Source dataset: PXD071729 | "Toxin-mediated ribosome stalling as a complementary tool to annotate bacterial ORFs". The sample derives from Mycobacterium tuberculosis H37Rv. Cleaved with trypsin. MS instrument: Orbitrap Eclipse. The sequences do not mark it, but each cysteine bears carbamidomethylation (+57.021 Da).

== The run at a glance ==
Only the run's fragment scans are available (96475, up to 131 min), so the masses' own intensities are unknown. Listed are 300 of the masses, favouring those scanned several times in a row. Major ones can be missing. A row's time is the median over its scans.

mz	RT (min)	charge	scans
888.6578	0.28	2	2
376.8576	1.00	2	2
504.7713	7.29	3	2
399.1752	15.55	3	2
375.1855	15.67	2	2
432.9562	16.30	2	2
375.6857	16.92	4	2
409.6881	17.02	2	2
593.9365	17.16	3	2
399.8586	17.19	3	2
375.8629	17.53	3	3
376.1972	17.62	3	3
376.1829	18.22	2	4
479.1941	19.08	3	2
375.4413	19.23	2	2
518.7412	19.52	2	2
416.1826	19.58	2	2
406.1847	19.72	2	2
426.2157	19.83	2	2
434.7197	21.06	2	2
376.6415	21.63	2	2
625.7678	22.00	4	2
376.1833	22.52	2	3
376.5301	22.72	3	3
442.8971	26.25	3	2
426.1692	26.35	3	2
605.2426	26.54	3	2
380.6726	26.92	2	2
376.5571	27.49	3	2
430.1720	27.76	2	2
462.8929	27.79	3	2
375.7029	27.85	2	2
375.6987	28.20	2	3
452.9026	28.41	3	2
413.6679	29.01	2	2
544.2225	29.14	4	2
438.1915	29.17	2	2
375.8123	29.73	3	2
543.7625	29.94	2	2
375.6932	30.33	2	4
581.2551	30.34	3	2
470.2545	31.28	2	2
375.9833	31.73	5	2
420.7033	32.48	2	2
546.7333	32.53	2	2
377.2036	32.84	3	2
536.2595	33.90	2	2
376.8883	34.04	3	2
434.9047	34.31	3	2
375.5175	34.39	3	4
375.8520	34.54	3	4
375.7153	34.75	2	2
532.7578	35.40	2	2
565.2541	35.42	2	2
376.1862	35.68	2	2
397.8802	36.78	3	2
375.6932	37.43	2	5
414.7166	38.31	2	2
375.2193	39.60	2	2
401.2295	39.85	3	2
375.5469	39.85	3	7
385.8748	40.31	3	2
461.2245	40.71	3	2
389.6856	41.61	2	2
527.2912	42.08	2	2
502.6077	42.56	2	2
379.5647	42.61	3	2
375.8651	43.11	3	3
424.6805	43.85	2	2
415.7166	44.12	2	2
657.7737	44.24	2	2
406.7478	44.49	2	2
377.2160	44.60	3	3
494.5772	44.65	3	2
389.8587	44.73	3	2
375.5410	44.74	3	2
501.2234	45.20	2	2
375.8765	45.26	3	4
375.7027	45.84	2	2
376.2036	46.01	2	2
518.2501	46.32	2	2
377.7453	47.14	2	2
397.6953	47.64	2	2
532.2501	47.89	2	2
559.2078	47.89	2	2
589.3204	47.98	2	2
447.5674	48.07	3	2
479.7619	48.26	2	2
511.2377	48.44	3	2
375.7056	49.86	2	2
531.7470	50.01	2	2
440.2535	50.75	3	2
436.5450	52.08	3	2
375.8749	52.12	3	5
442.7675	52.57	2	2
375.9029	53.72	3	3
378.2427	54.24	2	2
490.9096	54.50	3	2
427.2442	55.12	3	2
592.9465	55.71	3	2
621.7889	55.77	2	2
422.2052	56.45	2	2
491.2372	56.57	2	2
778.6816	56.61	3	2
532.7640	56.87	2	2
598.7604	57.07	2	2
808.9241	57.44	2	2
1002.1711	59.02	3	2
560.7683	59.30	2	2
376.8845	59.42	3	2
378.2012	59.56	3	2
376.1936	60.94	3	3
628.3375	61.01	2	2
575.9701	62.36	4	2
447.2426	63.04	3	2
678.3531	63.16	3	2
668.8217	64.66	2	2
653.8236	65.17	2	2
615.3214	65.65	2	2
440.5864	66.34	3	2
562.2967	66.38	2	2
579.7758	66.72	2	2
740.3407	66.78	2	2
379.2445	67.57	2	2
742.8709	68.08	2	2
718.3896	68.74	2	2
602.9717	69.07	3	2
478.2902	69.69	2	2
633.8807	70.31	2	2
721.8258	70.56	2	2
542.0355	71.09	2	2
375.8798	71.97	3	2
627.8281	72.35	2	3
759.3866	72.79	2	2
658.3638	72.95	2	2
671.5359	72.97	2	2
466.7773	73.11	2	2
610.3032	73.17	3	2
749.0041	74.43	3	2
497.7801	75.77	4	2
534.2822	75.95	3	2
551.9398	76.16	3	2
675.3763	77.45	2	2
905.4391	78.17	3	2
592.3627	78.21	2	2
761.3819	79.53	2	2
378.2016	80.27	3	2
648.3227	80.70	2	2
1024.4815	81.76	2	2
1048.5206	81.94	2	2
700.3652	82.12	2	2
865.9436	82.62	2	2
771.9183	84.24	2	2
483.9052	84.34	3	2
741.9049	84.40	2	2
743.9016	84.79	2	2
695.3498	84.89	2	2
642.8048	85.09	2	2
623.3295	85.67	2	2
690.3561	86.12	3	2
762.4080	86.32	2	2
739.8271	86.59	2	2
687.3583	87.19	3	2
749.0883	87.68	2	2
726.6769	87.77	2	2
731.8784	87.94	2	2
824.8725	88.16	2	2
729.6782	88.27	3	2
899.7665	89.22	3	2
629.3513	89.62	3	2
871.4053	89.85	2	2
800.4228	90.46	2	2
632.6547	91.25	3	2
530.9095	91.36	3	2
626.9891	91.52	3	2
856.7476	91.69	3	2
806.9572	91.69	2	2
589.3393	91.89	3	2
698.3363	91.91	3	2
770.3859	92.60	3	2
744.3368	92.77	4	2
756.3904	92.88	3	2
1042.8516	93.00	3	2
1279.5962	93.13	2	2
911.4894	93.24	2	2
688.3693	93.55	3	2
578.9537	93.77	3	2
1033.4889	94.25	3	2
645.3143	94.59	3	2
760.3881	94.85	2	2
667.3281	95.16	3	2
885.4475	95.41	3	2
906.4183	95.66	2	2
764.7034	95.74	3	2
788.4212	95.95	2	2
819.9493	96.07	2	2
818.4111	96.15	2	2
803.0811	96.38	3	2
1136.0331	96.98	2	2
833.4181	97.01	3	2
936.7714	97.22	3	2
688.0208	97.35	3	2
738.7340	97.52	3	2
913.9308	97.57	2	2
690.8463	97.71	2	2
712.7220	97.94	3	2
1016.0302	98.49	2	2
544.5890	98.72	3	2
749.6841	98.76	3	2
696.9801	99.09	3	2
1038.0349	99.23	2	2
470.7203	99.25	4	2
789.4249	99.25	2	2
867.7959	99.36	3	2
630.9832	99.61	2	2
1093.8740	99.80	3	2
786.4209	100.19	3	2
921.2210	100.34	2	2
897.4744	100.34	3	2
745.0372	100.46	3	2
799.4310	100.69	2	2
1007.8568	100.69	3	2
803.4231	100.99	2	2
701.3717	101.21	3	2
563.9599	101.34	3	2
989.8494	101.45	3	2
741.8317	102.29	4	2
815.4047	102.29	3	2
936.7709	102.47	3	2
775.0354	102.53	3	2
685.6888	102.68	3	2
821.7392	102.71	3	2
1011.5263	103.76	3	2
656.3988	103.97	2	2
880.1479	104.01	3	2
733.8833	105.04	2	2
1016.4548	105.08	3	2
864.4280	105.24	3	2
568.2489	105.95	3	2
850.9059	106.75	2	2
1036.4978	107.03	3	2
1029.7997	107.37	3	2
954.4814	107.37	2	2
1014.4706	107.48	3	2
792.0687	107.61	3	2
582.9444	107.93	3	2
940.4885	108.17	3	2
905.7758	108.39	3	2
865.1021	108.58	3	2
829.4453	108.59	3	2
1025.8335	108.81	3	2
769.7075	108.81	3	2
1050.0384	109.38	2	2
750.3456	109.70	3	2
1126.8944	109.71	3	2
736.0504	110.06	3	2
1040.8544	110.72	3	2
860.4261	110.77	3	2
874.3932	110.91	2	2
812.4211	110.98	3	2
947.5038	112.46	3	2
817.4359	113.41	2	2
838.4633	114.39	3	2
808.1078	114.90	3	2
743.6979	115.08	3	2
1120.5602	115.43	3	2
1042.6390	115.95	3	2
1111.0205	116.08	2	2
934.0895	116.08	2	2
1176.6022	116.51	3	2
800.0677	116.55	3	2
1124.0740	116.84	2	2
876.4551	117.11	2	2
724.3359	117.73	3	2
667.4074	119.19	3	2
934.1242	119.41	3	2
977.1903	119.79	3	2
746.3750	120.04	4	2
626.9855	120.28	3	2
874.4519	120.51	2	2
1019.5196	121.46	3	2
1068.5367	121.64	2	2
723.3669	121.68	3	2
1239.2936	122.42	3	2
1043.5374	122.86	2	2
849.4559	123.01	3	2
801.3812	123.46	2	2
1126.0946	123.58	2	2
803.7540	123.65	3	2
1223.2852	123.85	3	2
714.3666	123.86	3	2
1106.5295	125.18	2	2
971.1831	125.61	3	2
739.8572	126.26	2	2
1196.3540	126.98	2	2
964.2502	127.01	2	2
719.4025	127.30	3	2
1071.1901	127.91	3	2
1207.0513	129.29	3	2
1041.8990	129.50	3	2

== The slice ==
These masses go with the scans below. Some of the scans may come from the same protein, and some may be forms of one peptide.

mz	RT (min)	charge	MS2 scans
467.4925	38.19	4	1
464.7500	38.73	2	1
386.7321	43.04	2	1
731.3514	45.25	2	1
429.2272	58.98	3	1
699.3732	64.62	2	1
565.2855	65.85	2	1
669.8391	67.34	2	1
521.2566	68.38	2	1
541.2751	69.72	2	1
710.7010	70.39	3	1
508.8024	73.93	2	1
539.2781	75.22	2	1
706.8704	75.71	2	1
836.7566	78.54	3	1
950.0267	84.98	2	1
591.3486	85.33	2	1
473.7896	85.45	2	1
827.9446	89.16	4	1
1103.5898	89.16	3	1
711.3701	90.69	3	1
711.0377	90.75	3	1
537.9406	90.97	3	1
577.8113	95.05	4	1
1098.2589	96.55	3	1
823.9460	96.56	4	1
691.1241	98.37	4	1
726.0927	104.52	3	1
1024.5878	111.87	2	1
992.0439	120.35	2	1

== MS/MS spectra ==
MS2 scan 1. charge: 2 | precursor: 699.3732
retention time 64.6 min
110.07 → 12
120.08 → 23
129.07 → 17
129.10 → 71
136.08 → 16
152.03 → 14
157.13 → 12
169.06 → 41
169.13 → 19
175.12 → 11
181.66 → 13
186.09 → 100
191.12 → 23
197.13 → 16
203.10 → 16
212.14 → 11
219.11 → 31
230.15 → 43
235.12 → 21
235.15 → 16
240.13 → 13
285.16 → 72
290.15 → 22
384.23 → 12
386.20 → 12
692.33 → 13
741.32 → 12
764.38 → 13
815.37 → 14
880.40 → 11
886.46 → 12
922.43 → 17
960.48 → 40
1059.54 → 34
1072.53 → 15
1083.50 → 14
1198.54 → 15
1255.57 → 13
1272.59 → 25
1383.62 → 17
Ions assigned: y1 (175.12), y9 (960.48), y10 (1059.54), b3 (240.13), y7-NH3²⁺ (386.20), a3 (212.14)
Rank 1: AAPVVGDADLQSVR (prob. 0.90)
Protein: Cation-transporting P-type ATPase B (ctpB, P9WPT9)

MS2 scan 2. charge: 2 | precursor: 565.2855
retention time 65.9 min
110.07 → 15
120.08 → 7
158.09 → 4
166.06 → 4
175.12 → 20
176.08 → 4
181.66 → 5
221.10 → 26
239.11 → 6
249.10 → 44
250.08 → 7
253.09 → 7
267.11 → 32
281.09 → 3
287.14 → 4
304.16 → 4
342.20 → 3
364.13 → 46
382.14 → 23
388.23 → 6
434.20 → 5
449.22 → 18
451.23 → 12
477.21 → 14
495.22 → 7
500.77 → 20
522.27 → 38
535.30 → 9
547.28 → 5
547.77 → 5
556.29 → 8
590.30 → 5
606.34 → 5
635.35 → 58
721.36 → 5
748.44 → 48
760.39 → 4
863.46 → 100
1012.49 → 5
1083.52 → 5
Ions assigned: y1 (175.12), y2 (304.16), y3 (451.23), y4 (522.27), y5 (635.35), y6 (748.44), y7 (863.46), y8²⁺ (500.77), b2 (267.11), b3 (382.14), b4 (495.22), y1-NH3 (158.09), y2-NH3 (287.14), y3-NH3 (434.20), b2-H2O (249.10), b3-H2O (364.13), b4-H2O (477.21), b5-H2O (590.30), a2 (239.11), HD internal (253.09), DIL internal (342.20), imm H (110.07), imm F (120.08)
Rank 1: EHDILAFER (prob. 0.99)
Protein: DUF3263 domain-containing protein (Rv0430, P96276)

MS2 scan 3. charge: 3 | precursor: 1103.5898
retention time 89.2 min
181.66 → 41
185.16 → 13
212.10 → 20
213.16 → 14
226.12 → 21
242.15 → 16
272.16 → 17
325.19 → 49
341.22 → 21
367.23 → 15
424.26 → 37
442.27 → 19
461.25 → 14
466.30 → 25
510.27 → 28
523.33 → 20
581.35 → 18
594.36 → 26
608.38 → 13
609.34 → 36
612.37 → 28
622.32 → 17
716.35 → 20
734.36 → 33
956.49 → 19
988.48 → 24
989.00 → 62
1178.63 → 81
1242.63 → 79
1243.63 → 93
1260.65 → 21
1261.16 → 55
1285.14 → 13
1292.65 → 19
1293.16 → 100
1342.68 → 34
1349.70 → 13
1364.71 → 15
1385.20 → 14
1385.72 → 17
Ions assigned: y5 (461.25), y13 (1242.63), y20²⁺ (988.48), y26²⁺ (1292.65), b2 (213.16), b3 (341.22), b4 (442.27), b6 (612.37), y13-CH4SO (1178.63), y20-CH4SO²⁺ (956.49), y26-CH4SO²⁺ (1260.65), b4-H2O (424.26), b5-H2O (523.33), b6-H2O (594.36), a2 (185.16), TVA internal (272.16), PQV internal (325.19), PQVNA internal (510.27), PQVNAV internal (609.34), y13 M+1 (1243.63), y26-CH4SO²⁺ M+1 (1261.16)
Rank 1: VLQTVALPQVNAVPQQGHSVPPVM[+15.9949]QAAAAASGR (prob. 0.90)
Protein: Chaperone MoxR1 (moxR1, Q79FN7)

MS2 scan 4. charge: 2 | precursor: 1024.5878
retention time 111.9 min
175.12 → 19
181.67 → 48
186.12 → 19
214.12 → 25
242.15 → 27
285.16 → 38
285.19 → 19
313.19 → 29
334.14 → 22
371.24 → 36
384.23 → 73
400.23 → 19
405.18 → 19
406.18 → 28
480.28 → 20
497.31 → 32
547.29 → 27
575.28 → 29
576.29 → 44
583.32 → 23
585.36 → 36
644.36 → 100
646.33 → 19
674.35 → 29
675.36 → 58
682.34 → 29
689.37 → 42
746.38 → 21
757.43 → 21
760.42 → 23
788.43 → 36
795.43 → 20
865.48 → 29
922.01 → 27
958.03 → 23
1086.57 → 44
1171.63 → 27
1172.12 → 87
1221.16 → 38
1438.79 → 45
Ions assigned: y6 (644.36), y14 (1438.79), b2 (214.12), b3 (285.16), b4 (384.23), b5 (497.31), b5-NH3 (480.28), a2 (186.12)
Rank 1: NVAVLLPDGAELVIPASELK (prob. 0.90)
Protein: Cation-transporting P-type ATPase B (ctpB, P9WPT9)

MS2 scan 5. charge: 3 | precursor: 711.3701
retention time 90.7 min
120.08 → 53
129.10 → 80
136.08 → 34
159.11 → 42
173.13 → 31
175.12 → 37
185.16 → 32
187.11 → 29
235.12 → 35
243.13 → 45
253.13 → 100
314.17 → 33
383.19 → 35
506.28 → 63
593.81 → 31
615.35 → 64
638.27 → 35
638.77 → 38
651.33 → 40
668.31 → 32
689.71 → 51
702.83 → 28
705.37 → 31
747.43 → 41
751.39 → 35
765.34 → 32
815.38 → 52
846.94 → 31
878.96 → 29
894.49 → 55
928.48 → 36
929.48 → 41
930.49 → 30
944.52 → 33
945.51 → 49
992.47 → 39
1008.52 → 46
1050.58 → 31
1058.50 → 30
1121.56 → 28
Ions assigned: y1 (175.12), y6 (668.31), y7 (815.38), b9 (945.51), b9-NH3 (928.48), imm F (120.08), b9-NH3 M+1 (929.48)
Rank 1: FAGVKEEAIKELFSM[+15.9949]SATR selected as M+2 (prob. 0.60)
Protein: DUF3263 domain-containing protein (Rv0430, P96276), if the peptide is right

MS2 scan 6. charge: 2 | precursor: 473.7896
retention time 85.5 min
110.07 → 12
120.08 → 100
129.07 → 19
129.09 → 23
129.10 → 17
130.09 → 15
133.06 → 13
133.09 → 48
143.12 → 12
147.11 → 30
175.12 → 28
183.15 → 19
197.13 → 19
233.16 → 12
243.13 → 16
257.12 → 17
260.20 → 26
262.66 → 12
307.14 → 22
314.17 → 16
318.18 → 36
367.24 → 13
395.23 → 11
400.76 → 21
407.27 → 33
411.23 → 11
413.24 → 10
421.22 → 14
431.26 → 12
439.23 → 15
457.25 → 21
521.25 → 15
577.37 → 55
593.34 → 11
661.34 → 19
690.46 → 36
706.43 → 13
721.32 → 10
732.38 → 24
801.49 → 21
Ions assigned: y1 (147.11), y2 (260.20), y3 (407.27), y5 (577.37), y6 (690.46), b2 (129.07), b3 (257.12), y1-H2O (129.10), y1-NH3 (130.09), y7-NH3 (801.49), GIF internal (318.18), LGIF internal (431.26), imm F (120.08)
Rank 1: GAQLGIFLK (prob. 0.50); GAQLGIFIK (prob. 0.50)
Protein: Cation-transporting P-type ATPase B (ctpB, P9WPT9) (or a close relative)

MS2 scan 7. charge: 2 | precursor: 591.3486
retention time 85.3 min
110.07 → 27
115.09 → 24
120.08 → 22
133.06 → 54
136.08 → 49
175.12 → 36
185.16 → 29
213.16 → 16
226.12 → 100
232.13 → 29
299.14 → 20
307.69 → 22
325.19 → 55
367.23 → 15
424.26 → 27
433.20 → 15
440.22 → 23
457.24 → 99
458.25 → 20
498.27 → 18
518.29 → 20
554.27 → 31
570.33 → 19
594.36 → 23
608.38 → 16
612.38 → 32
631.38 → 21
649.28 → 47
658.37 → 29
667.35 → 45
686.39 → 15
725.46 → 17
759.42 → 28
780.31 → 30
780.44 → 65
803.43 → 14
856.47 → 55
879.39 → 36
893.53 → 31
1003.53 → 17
Ions assigned: y1 (133.06), y2 (232.13), y4 (457.24), y5 (570.33), b2 (213.16), b6 (612.38), b7 (725.46), y4-NH3 (440.22), b4-H2O (424.26), b6-H2O (594.36), a2 (185.16), PQV internal (325.19)
Rank 1: VLQTVALPQVN (prob. 0.99)
Protein: Chaperone MoxR1 (moxR1, Q79FN7)

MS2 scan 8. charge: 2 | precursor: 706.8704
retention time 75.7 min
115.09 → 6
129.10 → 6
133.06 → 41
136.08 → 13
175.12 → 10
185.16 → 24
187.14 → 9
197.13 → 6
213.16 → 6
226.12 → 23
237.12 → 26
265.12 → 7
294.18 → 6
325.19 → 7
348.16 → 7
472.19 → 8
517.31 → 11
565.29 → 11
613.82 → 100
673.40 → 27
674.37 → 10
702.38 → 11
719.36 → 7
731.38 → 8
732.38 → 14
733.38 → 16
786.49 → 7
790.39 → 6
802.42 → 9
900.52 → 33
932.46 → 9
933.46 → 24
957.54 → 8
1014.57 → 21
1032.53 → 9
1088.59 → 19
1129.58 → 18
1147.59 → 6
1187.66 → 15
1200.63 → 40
Ions assigned: y1 (175.12), y9 (802.42), y10 (933.46), y11 (1032.53), y12 (1129.58), y12²⁺ (565.29), y13²⁺ (613.82), VPP internal (294.18)
Rank 1: SVPPVMQAAAAASGR (prob. 0.90)
Protein: Chaperone MoxR1 (moxR1, Q79FN7)

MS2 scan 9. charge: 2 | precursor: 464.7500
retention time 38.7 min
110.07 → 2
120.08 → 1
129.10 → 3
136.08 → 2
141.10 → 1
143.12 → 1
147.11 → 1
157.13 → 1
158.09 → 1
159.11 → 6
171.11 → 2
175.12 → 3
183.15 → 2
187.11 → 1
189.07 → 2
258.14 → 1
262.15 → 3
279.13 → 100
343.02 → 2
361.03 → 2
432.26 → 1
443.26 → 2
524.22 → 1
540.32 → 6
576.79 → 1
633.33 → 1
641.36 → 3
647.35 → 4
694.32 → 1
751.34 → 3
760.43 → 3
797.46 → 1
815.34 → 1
Ions assigned: y1 (147.11), y4 (443.26), y5 (540.32), y6 (641.36), y8 (797.46), b2 (189.07), y1-H2O (129.10), y5-NH3²⁺ (262.15), b7-NH3 (694.32)
Rank 1: MGVTPPQAK (prob. 0.90)
Protein: Chaperone MoxR1 (moxR1, Q79FN7)

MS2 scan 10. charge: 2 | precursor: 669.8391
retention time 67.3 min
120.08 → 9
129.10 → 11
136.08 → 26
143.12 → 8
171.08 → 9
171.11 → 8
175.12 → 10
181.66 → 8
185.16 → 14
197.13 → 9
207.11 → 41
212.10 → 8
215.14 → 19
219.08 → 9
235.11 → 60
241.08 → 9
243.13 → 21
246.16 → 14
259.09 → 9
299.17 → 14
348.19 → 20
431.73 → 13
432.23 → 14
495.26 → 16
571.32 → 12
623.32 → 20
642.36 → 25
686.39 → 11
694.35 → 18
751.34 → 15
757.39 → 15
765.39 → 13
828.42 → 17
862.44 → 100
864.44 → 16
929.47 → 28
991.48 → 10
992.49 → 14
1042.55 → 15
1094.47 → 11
Ions assigned: y5 (495.26), y7 (623.32), y8 (694.35), y9 (765.39), y10 (862.44), y10²⁺ (431.73), y11 (991.48), b2 (235.11), b3 (348.19), y1-H2O (129.10), a2 (207.11), LE-CO internal (215.14), LE internal (243.13), imm F (120.08), imm Y (136.08), y10²⁺ M+1 (432.23)
Rank 1: YALEPAAGASGFGK (prob. 0.99)
Protein: Probable integral membrane protein (Rv0537c, O06403)

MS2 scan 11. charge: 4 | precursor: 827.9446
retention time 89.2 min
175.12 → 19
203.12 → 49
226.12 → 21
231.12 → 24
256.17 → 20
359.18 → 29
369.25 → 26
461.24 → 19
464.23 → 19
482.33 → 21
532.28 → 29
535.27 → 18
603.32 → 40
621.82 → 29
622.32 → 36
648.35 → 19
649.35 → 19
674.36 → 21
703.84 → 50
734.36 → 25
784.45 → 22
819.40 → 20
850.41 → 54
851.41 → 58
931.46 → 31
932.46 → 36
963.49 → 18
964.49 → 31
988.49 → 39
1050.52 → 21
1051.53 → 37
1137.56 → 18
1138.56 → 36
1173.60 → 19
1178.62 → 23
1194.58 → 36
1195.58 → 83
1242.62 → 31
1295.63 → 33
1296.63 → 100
Same neutral mass as scan 3, in a different charge state and at about the same time. Shared peaks include scan 3's y5, y13 and y20²⁺.
Ions assigned: y1 (175.12), y5 (461.24), y6 (532.28), y7 (603.32), y8 (674.36), y13 (1242.62), y13²⁺ (621.82), y20²⁺ (988.49), y13-CH4SO (1178.62), y13²⁺ M+1 (622.32)
Rank 1: VLQTVALPQVNAVPQQGHSVPPVM[+15.9949]QAAAAASGR (prob. 0.60)
Protein: Chaperone MoxR1 (moxR1, Q79FN7), if the peptide is right
Probably mixed in: MVQTGSSLSDLASAMR [z=2] - b2 (231.12), b3 (359.18), y4 (464.23), y5 (535.27), y6 (648.35), y8 (850.41), y9 (963.49), y10 (1050.52), y11 (1137.56), y12 (1194.58), y13 (1295.63)

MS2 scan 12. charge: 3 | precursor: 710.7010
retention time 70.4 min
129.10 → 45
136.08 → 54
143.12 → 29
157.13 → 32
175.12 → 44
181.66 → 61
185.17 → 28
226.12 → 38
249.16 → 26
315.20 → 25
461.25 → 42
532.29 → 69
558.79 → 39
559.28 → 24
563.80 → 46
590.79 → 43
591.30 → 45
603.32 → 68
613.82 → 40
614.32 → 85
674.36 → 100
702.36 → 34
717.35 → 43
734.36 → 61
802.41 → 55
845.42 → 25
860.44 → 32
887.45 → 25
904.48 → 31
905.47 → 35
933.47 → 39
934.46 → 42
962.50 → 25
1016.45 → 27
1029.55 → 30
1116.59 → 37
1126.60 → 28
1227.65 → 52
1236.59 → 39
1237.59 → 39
Relative to scan 8, this peptide measures about 717.35 Da heavier. The peaks in common include that scan's y1, y9, y10 and y13²⁺.
Ions assigned: y1 (175.12), y5 (461.25), y6 (532.29), y7 (603.32), y8 (674.36), y9 (802.41), y10 (933.47), y13²⁺ (613.82), b9 (904.48), b9-NH3 (887.45), a2 (143.12), b9 M+1 (905.47)
Rank 1: AVPQQGHSVPPVMQAAAAASGR (prob. 0.90)
Protein: Chaperone MoxR1 (moxR1, Q79FN7)

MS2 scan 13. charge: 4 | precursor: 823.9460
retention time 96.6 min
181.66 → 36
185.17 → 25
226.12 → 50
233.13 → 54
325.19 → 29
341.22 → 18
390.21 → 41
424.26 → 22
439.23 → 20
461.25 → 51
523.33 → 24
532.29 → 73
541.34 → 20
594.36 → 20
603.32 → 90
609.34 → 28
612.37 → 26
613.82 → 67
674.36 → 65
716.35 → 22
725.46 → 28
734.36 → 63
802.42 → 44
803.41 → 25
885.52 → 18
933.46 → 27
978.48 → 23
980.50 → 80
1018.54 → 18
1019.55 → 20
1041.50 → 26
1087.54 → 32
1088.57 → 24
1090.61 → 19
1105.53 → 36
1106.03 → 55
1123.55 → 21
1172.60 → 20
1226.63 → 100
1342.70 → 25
Against scan 3, the neutral mass is about 15.99 Da lighter. Recurring here: scan 3's b3, b6 and y5. Shifted by that mass, divided by the ion's charge: that scan's y13 to 1226.63, y20²⁺ to 980.50.
Ions assigned: y4 (390.21), y5 (461.25), y6 (532.29), y7 (603.32), y8 (674.36), y9 (802.42), y10 (933.46), y13 (1226.63), y13²⁺ (613.82), y20²⁺ (980.50), b3 (341.22), b5 (541.34), b6 (612.37), b7 (725.46), b4-H2O (424.26), b5-H2O (523.33), b6-H2O (594.36), a2 (185.17), PQ internal (226.12), PQV internal (325.19), PQVN internal (439.23), PQVNAV internal (609.34)
Rank 1: VLQTVALPQVNAVPQQGHSVPPVMQAAAAASGR (prob. 0.90)
Protein: Chaperone MoxR1 (moxR1, Q79FN7)

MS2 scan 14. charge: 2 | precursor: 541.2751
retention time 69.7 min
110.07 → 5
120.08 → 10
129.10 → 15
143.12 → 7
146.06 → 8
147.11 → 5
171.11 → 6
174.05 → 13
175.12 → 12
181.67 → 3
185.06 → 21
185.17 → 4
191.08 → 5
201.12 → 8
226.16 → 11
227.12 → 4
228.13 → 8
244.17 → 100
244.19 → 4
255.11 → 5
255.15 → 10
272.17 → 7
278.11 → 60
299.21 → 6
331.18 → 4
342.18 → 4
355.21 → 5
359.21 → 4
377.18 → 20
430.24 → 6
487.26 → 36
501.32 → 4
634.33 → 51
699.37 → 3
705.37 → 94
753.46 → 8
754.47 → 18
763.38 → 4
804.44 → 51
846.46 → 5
Ions assigned: y1 (175.12), y2 (272.17), y4 (430.24), y5 (487.26), y6 (634.33), y7 (705.37), y8 (804.44), b2 (278.11), b3 (377.18), y2-NH3 (255.15), y3-NH3 (342.18), VA-CO internal (143.12), VA internal (171.11), imm F (120.08)
Rank 1: SW[+3.9949]VAFGASPR (prob. 0.90)
Protein: Chaperone MoxR1 (moxR1, Q79FN7)

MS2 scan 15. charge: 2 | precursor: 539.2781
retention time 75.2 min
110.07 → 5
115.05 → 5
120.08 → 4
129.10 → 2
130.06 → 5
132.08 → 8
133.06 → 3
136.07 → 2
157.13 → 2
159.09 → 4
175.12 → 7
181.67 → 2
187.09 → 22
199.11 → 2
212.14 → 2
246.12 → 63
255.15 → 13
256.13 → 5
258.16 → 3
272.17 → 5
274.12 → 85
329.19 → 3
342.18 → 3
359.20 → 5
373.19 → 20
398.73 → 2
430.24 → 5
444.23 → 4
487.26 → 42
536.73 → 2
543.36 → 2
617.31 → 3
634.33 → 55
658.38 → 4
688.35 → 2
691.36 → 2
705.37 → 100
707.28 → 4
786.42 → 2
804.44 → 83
Compared with scan 14, this peptide measures about 3.99 Da lighter. Recurring here: that scan's y1, y2, y4, y5, y6, y7 and y8. Shifted by that mass: that scan's b2 to 274.12, b3 to 373.19.
Ions assigned: y1 (175.12), y2 (272.17), y3 (359.20), y4 (430.24), y5 (487.26), y6 (634.33), y7 (705.37), y8 (804.44), b2 (274.12), b3 (373.19), b4 (444.23), y2-NH3 (255.15), y3-NH3 (342.18), y7-NH3 (688.35), y8-H2O (786.42), a2 (246.12), ASP internal (256.13), imm F (120.08), imm W (159.09)
Rank 1: SWVAFGASPR (prob. 0.99)
Protein: Chaperone MoxR1 (moxR1, Q79FN7)

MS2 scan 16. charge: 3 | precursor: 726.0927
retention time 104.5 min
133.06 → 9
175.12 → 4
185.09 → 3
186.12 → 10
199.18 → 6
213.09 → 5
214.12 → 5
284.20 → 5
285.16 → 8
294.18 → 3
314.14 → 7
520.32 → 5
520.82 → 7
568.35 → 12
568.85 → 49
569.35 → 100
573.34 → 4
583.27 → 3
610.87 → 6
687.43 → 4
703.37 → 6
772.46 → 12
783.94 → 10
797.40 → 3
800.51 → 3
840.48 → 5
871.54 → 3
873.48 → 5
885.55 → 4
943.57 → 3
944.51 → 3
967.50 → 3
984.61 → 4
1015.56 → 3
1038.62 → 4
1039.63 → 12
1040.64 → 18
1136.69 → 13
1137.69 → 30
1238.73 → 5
Relative to scan 4, the neutral mass is about 128.10 Da heavier. Shared peaks include scan 4's b2 and b3. Shifted by that mass: scan 4's y6 to 772.46 (y7 here).
Ions assigned: y7 (772.46), y8 (885.55), y9 (984.61), y15²⁺ (783.94), y16²⁺ (840.48), b2 (214.12), b3 (285.16), a2 (186.12)
Rank 1: NVAVLLPDGAELVIPASELKK (prob. 0.90)
Protein: Cation-transporting P-type ATPase B (ctpB, P9WPT9)

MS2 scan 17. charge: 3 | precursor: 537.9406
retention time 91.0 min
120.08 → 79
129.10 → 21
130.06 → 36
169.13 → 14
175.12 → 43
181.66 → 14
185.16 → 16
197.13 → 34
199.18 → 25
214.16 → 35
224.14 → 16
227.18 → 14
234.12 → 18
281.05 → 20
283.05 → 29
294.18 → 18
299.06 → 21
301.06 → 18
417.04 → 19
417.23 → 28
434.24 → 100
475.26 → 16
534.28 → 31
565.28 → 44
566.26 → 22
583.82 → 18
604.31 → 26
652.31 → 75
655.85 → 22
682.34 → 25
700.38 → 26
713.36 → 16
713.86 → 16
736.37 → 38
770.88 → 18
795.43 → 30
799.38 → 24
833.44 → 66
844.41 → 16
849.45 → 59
Ions assigned: y1 (175.12), y4 (434.24), y5 (565.28), y6 (652.31), y7 (799.38), b6-H2O (682.34), b7-H2O (795.43), imm F (120.08)
Rank 1: EEAIKELFSMSATR (prob. 0.90)
Protein: DUF3263 domain-containing protein (Rv0430, P96276)

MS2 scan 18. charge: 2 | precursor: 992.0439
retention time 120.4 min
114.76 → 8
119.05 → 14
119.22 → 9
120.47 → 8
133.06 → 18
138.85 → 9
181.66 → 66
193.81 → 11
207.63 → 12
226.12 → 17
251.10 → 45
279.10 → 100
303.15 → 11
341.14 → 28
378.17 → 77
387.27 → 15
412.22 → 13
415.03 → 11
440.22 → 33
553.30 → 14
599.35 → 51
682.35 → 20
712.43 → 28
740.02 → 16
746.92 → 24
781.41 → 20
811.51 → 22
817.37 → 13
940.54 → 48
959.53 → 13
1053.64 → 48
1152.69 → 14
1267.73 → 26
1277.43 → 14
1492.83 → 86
Ions assigned: y3 (387.27), y5 (599.35), y6 (712.43), y7 (811.51), y8 (940.54), y9 (1053.64), y10 (1152.69), y11 (1267.73), y13 (1492.83), y13²⁺ (746.92), b2 (279.10), b3 (378.17), a2 (251.10), PQ internal (226.12), PQD internal (341.14), PQDV internal (440.22), PQDVI internal (553.30)
Rank 1: DYVIPQDVIEVIPDVLR (prob. 0.99)
Protein: Chaperone MoxR1 (moxR1, Q79FN7)

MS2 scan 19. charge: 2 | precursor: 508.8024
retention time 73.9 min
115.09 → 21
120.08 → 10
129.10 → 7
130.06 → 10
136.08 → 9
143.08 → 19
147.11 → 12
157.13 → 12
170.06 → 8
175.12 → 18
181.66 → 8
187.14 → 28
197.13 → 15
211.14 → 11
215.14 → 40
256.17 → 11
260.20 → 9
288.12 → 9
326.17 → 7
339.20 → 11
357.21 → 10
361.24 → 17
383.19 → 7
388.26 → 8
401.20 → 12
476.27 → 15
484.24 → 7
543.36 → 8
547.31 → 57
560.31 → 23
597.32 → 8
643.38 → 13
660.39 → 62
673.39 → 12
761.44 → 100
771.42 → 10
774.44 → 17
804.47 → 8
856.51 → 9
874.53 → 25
Ions assigned: y1 (147.11), y2 (260.20), y3 (361.24), y4 (476.27), y5 (547.31), y6 (660.39), y7 (761.44), y8 (874.53), b2 (143.08), b3 (256.17), b4 (357.21), y1-H2O (129.10), y8-H2O (856.51), b4-H2O (339.20), a2 (115.09), LT-CO internal (187.14), LT-H2O internal (197.13), LT internal (215.14), ADT internal (288.12), TIAD internal (401.20)
Rank 1: AALTIADTLK (prob. 0.99)
Protein: Cation-transporting P-type ATPase B (ctpB, P9WPT9)

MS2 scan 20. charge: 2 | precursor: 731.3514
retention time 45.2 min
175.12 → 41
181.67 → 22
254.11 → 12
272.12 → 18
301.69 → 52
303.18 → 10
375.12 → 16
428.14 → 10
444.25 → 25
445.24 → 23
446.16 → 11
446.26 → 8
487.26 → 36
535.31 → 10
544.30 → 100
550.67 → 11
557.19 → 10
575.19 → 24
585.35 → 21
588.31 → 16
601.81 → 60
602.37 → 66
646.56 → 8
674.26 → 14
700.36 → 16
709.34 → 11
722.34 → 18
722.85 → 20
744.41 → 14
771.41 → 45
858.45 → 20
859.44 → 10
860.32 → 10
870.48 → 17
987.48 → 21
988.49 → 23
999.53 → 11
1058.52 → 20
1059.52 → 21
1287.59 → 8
Ions assigned: y1 (175.12), y5 (602.37), y8²⁺ (444.25), y10²⁺ (544.30), y11²⁺ (601.81), b4 (375.12), b5 (446.16), b6 (575.19), b7 (674.26), b9 (860.32), b13 (1287.59), y5-NH3 (585.35), y7-NH3 (771.41), y8-NH3 (870.48), y9-NH3 (999.53), b5-H2O (428.14), b6-H2O (557.19), parent-H2O²⁺ (722.34), parent-NH3²⁺ (722.85)
Rank 1: SGDDAEVADGLTRR (prob. 0.99)
Protein: DUF3263 domain-containing protein (Rv0430, P96276)
Probably mixed in: STTLAENGVTPSAGR [z=2] - y3 (303.18), y5 (487.26), y6 (588.31), y9 (858.45), y11 (1058.52)

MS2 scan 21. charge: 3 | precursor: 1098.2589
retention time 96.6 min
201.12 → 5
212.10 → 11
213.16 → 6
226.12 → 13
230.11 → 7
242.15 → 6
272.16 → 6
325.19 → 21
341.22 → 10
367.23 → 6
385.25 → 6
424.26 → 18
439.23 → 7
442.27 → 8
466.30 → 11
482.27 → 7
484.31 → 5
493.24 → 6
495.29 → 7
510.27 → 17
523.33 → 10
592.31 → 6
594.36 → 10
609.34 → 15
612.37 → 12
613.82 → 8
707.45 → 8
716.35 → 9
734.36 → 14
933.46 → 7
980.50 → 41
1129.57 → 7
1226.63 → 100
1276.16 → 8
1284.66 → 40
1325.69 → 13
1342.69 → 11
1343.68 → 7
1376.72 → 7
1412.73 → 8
Same neutral mass as scan 13, in a different charge state and at about the same time. Recurring here: scan 13's b3, b6, y10, y13, y13²⁺ and y20²⁺.
Ions assigned: y10 (933.46), y12 (1129.57), y13 (1226.63), y13²⁺ (613.82), y14 (1325.69), y15 (1412.73), y20²⁺ (980.50), y26²⁺ (1284.66), y28²⁺ (1376.72), b2 (213.16), b3 (341.22), b4 (442.27), b6 (612.37), y26-NH3²⁺ (1276.16), b4-H2O (424.26), b5-H2O (523.33), b6-H2O (594.36), b7-H2O (707.45), TV internal (201.12), QT-H2O internal (212.10), PQ internal (226.12), QT internal (230.11), LQ internal (242.15), TVA internal (272.16), PQV internal (325.19), TVAL internal (385.25), PQVN internal (439.23), PQVNA internal (510.27), PQVNAV internal (609.34)
Rank 1: VLQTVALPQVNAVPQQGHSVPPVMQAAAAASGR (prob. 0.90)
Protein: Chaperone MoxR1 (moxR1, Q79FN7)

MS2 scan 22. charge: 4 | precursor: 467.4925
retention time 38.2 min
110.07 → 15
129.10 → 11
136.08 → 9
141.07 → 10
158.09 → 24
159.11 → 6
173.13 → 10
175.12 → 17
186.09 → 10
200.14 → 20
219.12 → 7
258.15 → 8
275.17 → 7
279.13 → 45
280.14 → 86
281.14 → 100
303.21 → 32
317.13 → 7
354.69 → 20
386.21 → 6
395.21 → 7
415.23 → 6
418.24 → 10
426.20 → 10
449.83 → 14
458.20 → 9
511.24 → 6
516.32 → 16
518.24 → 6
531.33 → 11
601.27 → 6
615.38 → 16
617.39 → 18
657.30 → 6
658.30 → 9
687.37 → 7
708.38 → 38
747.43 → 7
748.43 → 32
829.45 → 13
Ions assigned: y1 (175.12), y2 (303.21), y3 (418.24), y4 (531.33), b10²⁺ (518.24), y1-NH3 (158.09), imm H (110.07), imm Y (136.08)
Rank 1: AGYHAAPHTETTVLDKR (prob. 0.90)
Protein: Cation-transporting P-type ATPase B (ctpB, P9WPT9)

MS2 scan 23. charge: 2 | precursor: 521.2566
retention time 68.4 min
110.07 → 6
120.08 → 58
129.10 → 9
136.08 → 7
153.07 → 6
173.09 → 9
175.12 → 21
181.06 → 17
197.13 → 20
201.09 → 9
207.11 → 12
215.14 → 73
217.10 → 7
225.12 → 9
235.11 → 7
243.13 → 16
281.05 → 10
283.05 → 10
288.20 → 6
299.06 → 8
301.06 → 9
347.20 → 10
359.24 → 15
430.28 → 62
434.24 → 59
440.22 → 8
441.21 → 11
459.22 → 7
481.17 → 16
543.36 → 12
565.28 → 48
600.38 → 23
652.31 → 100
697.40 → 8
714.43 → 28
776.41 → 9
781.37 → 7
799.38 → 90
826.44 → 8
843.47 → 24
Relative to scan 17, this peptide measures about 570.30 Da lighter. Shared peaks include that scan's y1, y4, y5, y6 and y7.
Ions assigned: y1 (175.12), y3 (347.20), y4 (434.24), y5 (565.28), y6 (652.31), y7 (799.38), b2 (243.13), y7-H2O (781.37), b2-H2O (225.12), b4-H2O (459.22), a2 (215.14), AT internal (173.09), FS-CO internal (207.11), FS-H2O internal (217.10), FS internal (235.11), imm F (120.08)
Rank 1: ELFSMSATR (prob. 0.99)
Protein: DUF3263 domain-containing protein (Rv0430, P96276)

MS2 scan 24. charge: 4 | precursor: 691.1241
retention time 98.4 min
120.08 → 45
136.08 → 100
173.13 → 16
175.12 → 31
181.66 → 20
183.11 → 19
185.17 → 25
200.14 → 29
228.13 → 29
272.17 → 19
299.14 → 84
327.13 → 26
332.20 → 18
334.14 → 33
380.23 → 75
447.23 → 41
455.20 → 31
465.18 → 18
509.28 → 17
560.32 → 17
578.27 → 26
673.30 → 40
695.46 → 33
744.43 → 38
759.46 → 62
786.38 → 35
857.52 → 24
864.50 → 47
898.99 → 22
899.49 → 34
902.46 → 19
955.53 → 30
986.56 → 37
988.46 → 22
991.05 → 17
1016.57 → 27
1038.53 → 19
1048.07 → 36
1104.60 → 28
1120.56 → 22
Ions assigned: y1 (175.12), y6 (759.46), y6²⁺ (380.23), y9 (1016.57), y16²⁺ (898.99), y17²⁺ (955.53), y18²⁺ (991.05), y19²⁺ (1048.07), y20²⁺ (1104.60), b2 (327.13), b3 (455.20), y6-CH4SO (695.46), a2 (299.14), QV-CO internal (200.14), QV internal (228.13), imm Y (136.08), y16²⁺ M+1 (899.49)
Rank 1: YYQVLNALVDRPEALAADPM[+15.9949]LVKR (prob. 0.90)
Protein: DUF3263 domain-containing protein (Rv0430, P96276)

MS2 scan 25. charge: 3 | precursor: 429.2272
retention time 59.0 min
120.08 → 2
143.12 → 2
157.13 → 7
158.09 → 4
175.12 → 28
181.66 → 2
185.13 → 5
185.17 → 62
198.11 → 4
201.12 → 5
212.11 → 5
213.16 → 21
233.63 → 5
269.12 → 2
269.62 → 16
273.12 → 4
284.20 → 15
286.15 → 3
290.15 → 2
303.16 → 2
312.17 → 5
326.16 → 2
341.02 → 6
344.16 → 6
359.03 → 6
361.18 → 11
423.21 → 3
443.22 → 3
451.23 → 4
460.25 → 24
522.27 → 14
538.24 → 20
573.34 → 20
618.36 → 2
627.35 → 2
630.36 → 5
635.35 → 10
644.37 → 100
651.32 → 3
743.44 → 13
Compared with scan 2, this peptide measures about 156.10 Da heavier. Recurring here: scan 2's y1, y3, y4 and y5. Moved by the same mass: scan 2's b2 to 423.21 (b3 here), b3 to 538.24 (b4 here), b4 to 651.32 (b5 here).
Ions assigned: y1 (175.12), y3 (451.23), y4 (522.27), y5 (635.35), b2 (286.15), b3 (423.21), b3²⁺ (212.11), b4 (538.24), b4²⁺ (269.62), b5 (651.32), b5²⁺ (326.16), y1-NH3 (158.09), b2-NH3 (269.12), imm F (120.08)
Rank 1: REHDILAFER (prob. 0.99)
Protein: DUF3263 domain-containing protein (Rv0430, P96276)
Probably mixed in: LVALVADR [z=2] - b2 (213.16), b3 (284.20), y2 (290.15), y3 (361.18), y4 (460.25), y5 (573.34), y6 (644.37), y7 (743.44)

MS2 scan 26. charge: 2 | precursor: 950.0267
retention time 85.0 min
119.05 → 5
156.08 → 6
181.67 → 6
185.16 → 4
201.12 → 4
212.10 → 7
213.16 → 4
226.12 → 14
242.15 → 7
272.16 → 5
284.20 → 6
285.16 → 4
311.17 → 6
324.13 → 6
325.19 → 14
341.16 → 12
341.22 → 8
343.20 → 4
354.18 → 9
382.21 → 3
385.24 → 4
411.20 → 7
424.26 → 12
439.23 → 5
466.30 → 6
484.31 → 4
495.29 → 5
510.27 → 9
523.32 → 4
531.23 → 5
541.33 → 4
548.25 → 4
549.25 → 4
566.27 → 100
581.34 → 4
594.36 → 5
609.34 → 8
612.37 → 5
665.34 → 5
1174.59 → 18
Compared with scan 7, this peptide measures about 717.36 Da heavier. Recurring here: scan 7's b2 and b6. Moved by the same mass: that scan's y4 to 1174.59 (y11 here).
Ions assigned: y1 (156.08), y3 (341.16), y5 (566.27), y6 (665.34), y11 (1174.59), b2 (213.16), b3 (341.22), b6 (612.37), y3-NH3 (324.13), b4-H2O (424.26), b5-H2O (523.32), b6-H2O (594.36), a2 (185.16), TV internal (201.12), PQ internal (226.12), LQ internal (242.15), TVA internal (272.16), VAL internal (284.20), VNA internal (285.16), PQV internal (325.19), LQT internal (343.20), PQQ internal (354.18), NAVP internal (382.21), TVAL internal (385.24), PQQG internal (411.20), PQVN internal (439.23), PQVNA internal (510.27), PQVNAV internal (609.34)
Rank 1: VLQTVALPQVNAVPQQGH (prob. 0.99)
Protein: Chaperone MoxR1 (moxR1, Q79FN7)

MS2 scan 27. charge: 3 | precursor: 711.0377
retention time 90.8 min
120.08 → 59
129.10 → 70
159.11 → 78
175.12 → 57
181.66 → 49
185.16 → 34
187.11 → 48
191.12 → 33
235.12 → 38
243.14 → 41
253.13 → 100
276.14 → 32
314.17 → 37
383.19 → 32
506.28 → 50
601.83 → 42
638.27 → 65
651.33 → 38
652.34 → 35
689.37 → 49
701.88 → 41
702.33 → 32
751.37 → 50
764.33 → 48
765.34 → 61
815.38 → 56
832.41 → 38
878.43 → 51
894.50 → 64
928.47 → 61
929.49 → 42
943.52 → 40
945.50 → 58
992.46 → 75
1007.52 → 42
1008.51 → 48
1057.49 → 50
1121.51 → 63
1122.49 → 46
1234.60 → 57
Ions assigned: y1 (175.12), y7 (815.38), y8 (928.47), y9 (1057.49), b3 (276.14), b8 (832.41), b9 (945.50), b11²⁺ (601.83), y7-CH4SO (751.37), a2 (191.12), parent-CH4SO³⁺ (689.37), EAI internal (314.17), imm F (120.08)
Rank 1: FAGVKEEAIKELFSM[+15.9949]SATR selected as M+1 (prob. 0.90)
Protein: DUF3263 domain-containing protein (Rv0430, P96276)

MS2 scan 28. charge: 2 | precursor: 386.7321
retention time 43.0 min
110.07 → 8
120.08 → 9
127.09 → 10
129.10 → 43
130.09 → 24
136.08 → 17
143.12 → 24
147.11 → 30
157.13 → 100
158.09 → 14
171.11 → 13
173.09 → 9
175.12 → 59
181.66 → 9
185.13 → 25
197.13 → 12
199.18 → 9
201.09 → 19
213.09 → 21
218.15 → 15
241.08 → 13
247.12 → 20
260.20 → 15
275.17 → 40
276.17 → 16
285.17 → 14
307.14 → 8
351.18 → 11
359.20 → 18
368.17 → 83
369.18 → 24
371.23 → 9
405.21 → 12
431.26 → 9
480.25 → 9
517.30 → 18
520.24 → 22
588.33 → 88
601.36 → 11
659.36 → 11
Ions assigned: y1 (147.11), y2 (218.15), y3 (275.17), y5 (517.30), y6 (588.33), b2 (185.13), y1-H2O (129.10), y1-NH3 (130.09), y4-NH3 (371.23), a2 (157.13)
Rank 1: ALAELGAK (prob. 0.99)
Protein: Cation-transporting P-type ATPase B (ctpB, P9WPT9)

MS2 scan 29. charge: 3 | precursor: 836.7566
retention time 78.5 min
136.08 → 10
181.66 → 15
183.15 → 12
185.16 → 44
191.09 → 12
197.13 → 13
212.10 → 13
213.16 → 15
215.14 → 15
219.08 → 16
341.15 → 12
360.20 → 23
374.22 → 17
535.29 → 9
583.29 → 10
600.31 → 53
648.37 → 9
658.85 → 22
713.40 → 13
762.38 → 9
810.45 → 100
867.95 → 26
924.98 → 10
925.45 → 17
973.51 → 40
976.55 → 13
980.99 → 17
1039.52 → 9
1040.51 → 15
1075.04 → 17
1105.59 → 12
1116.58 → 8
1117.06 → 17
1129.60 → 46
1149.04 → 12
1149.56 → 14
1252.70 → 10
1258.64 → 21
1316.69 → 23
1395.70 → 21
Ions assigned: y3 (374.22), y5 (600.31), y6 (713.40), y7 (810.45), y8 (973.51), y10 (1129.60), y11 (1258.64), y12 (1395.70), y15²⁺ (867.95), y16²⁺ (924.98), y18²⁺ (1039.52), y19²⁺ (1075.04), b2 (213.16), b3 (360.20), y5-NH3 (583.29), a2 (185.16), M[+15.9949]A-CO internal (191.09), NP internal (212.10), M[+15.9949]A internal (219.08), imm Y (136.08)
Rank 1: LVM[+15.9949]ATQNPIEHEGVYPLPEAQR (prob. 0.99)
Protein: Chaperone MoxR1 (moxR1, Q79FN7)

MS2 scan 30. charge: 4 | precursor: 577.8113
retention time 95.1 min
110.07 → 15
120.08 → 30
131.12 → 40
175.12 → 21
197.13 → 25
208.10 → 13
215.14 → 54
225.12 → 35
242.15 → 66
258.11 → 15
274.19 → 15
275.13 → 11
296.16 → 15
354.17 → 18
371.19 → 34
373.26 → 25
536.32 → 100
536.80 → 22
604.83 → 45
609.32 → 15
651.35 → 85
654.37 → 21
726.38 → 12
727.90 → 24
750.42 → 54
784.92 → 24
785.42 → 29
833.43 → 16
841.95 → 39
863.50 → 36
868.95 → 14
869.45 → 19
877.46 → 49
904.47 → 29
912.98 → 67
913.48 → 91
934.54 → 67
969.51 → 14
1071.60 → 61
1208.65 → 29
Ions assigned: y1 (175.12), y2 (274.19), y3 (373.26), y4 (536.32), y5 (651.35), y6 (750.42), y7 (863.50), y8 (934.54), y9 (1071.60), y10 (1208.65), y10²⁺ (604.83), y11²⁺ (654.37), y12²⁺ (727.90), y13²⁺ (784.92), y14²⁺ (841.95), y15²⁺ (877.46), y16²⁺ (912.98), b2 (242.15), b3 (371.19), y14-NH3²⁺ (833.43), y15-NH3²⁺ (868.95), y16-NH3²⁺ (904.47), b2-NH3 (225.12), b3-NH3 (354.17), b6-NH3 (609.32), QE internal (258.11), HH internal (275.13), imm H (110.07), imm F (120.08), y13²⁺ M+1 (785.42), y15-NH3²⁺ M+1 (869.45), y16²⁺ M+1 (913.48)
Rank 1: LQEIAANNFVHHALVDYVVR (prob. 0.99)
Protein: Chaperone MoxR1 (moxR1, Q79FN7)

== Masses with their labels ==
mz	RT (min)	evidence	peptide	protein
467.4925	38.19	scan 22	AGYHAAPHTETTVLDKR	ctpB
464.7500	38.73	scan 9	MGVTPPQAK	moxR1
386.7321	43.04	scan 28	ALAELGAK	ctpB
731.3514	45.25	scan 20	SGDDAEVADGLTRR	DUF3263 domain-containing protein (P96276)
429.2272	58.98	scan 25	REHDILAFER	DUF3263 domain-containing protein (P96276)
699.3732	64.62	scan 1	AAPVVGDADLQSVR	ctpB
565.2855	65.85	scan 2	EHDILAFER	DUF3263 domain-containing protein (P96276)
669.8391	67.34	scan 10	YALEPAAGASGFGK	Probable integral membrane protein (O06403)
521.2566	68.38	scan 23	ELFSMSATR	DUF3263 domain-containing protein (P96276)
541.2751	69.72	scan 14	SW[+3.9949]VAFGASPR	moxR1
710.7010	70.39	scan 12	AVPQQGHSVPPVMQAAAAASGR	moxR1
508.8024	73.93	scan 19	AALTIADTLK	ctpB
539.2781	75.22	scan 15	SWVAFGASPR	moxR1
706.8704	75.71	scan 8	SVPPVMQAAAAASGR	moxR1
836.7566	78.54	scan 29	LVM[+15.9949]ATQNPIEHEGVYPLPEAQR	moxR1
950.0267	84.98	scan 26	VLQTVALPQVNAVPQQGH	moxR1
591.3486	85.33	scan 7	VLQTVALPQVN	moxR1
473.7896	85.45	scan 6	GAQLGIFLK (I or L uncertain)	ctpB (or a close relative)
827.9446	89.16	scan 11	VLQTVALPQVNAVPQQGHSVPPVM[+15.9949]QAAAAASGR (uncertain)	moxR1, if the peptide is right
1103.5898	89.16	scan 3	VLQTVALPQVNAVPQQGHSVPPVM[+15.9949]QAAAAASGR	moxR1
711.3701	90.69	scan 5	FAGVKEEAIKELFSM[+15.9949]SATR selected as M+2 (uncertain)	DUF3263 domain-containing protein (P96276), if the peptide is right
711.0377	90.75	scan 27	FAGVKEEAIKELFSM[+15.9949]SATR selected as M+1	DUF3263 domain-containing protein (P96276)
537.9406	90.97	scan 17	EEAIKELFSMSATR	DUF3263 domain-containing protein (P96276)
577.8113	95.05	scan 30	LQEIAANNFVHHALVDYVVR	moxR1
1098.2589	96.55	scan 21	VLQTVALPQVNAVPQQGHSVPPVMQAAAAASGR	moxR1
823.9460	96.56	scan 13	VLQTVALPQVNAVPQQGHSVPPVMQAAAAASGR	moxR1
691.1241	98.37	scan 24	YYQVLNALVDRPEALAADPM[+15.9949]LVKR	DUF3263 domain-containing protein (P96276)
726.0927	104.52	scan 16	NVAVLLPDGAELVIPASELKK	ctpB
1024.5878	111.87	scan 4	NVAVLLPDGAELVIPASELK	ctpB
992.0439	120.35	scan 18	DYVIPQDVIEVIPDVLR	moxR1

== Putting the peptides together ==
- Scans 1, 4, 6, 16, 19, 22 and 28: 7 peptides of Cation-transporting P-type ATPase B (ctpB, P9WPT9). These scans cover residues 2-15, 73-89, 240-268, 421-429 and 569-578 of its 752 residues. 1 of the peptides could also come from a close relative.
- Scans 2, 17, 20, 23, 24, 25 and 27: 7 peptides of DUF3263 domain-containing protein (Rv0430, P96276). These scans cover residues 11-33 and 38-80 of its 102 residues. Scan 5 may belong here too.
- Scans 3, 7, 8, 9, 12, 13, 14, 15, 18, 21, 26, 29 and 30: 10 peptides of Chaperone MoxR1 (moxR1, Q79FN7). These scans cover residues 177-198, 222-230, 241-260, 278-287, 306-322 and 345-377 of its 377 residues. Scan 11 may belong here too.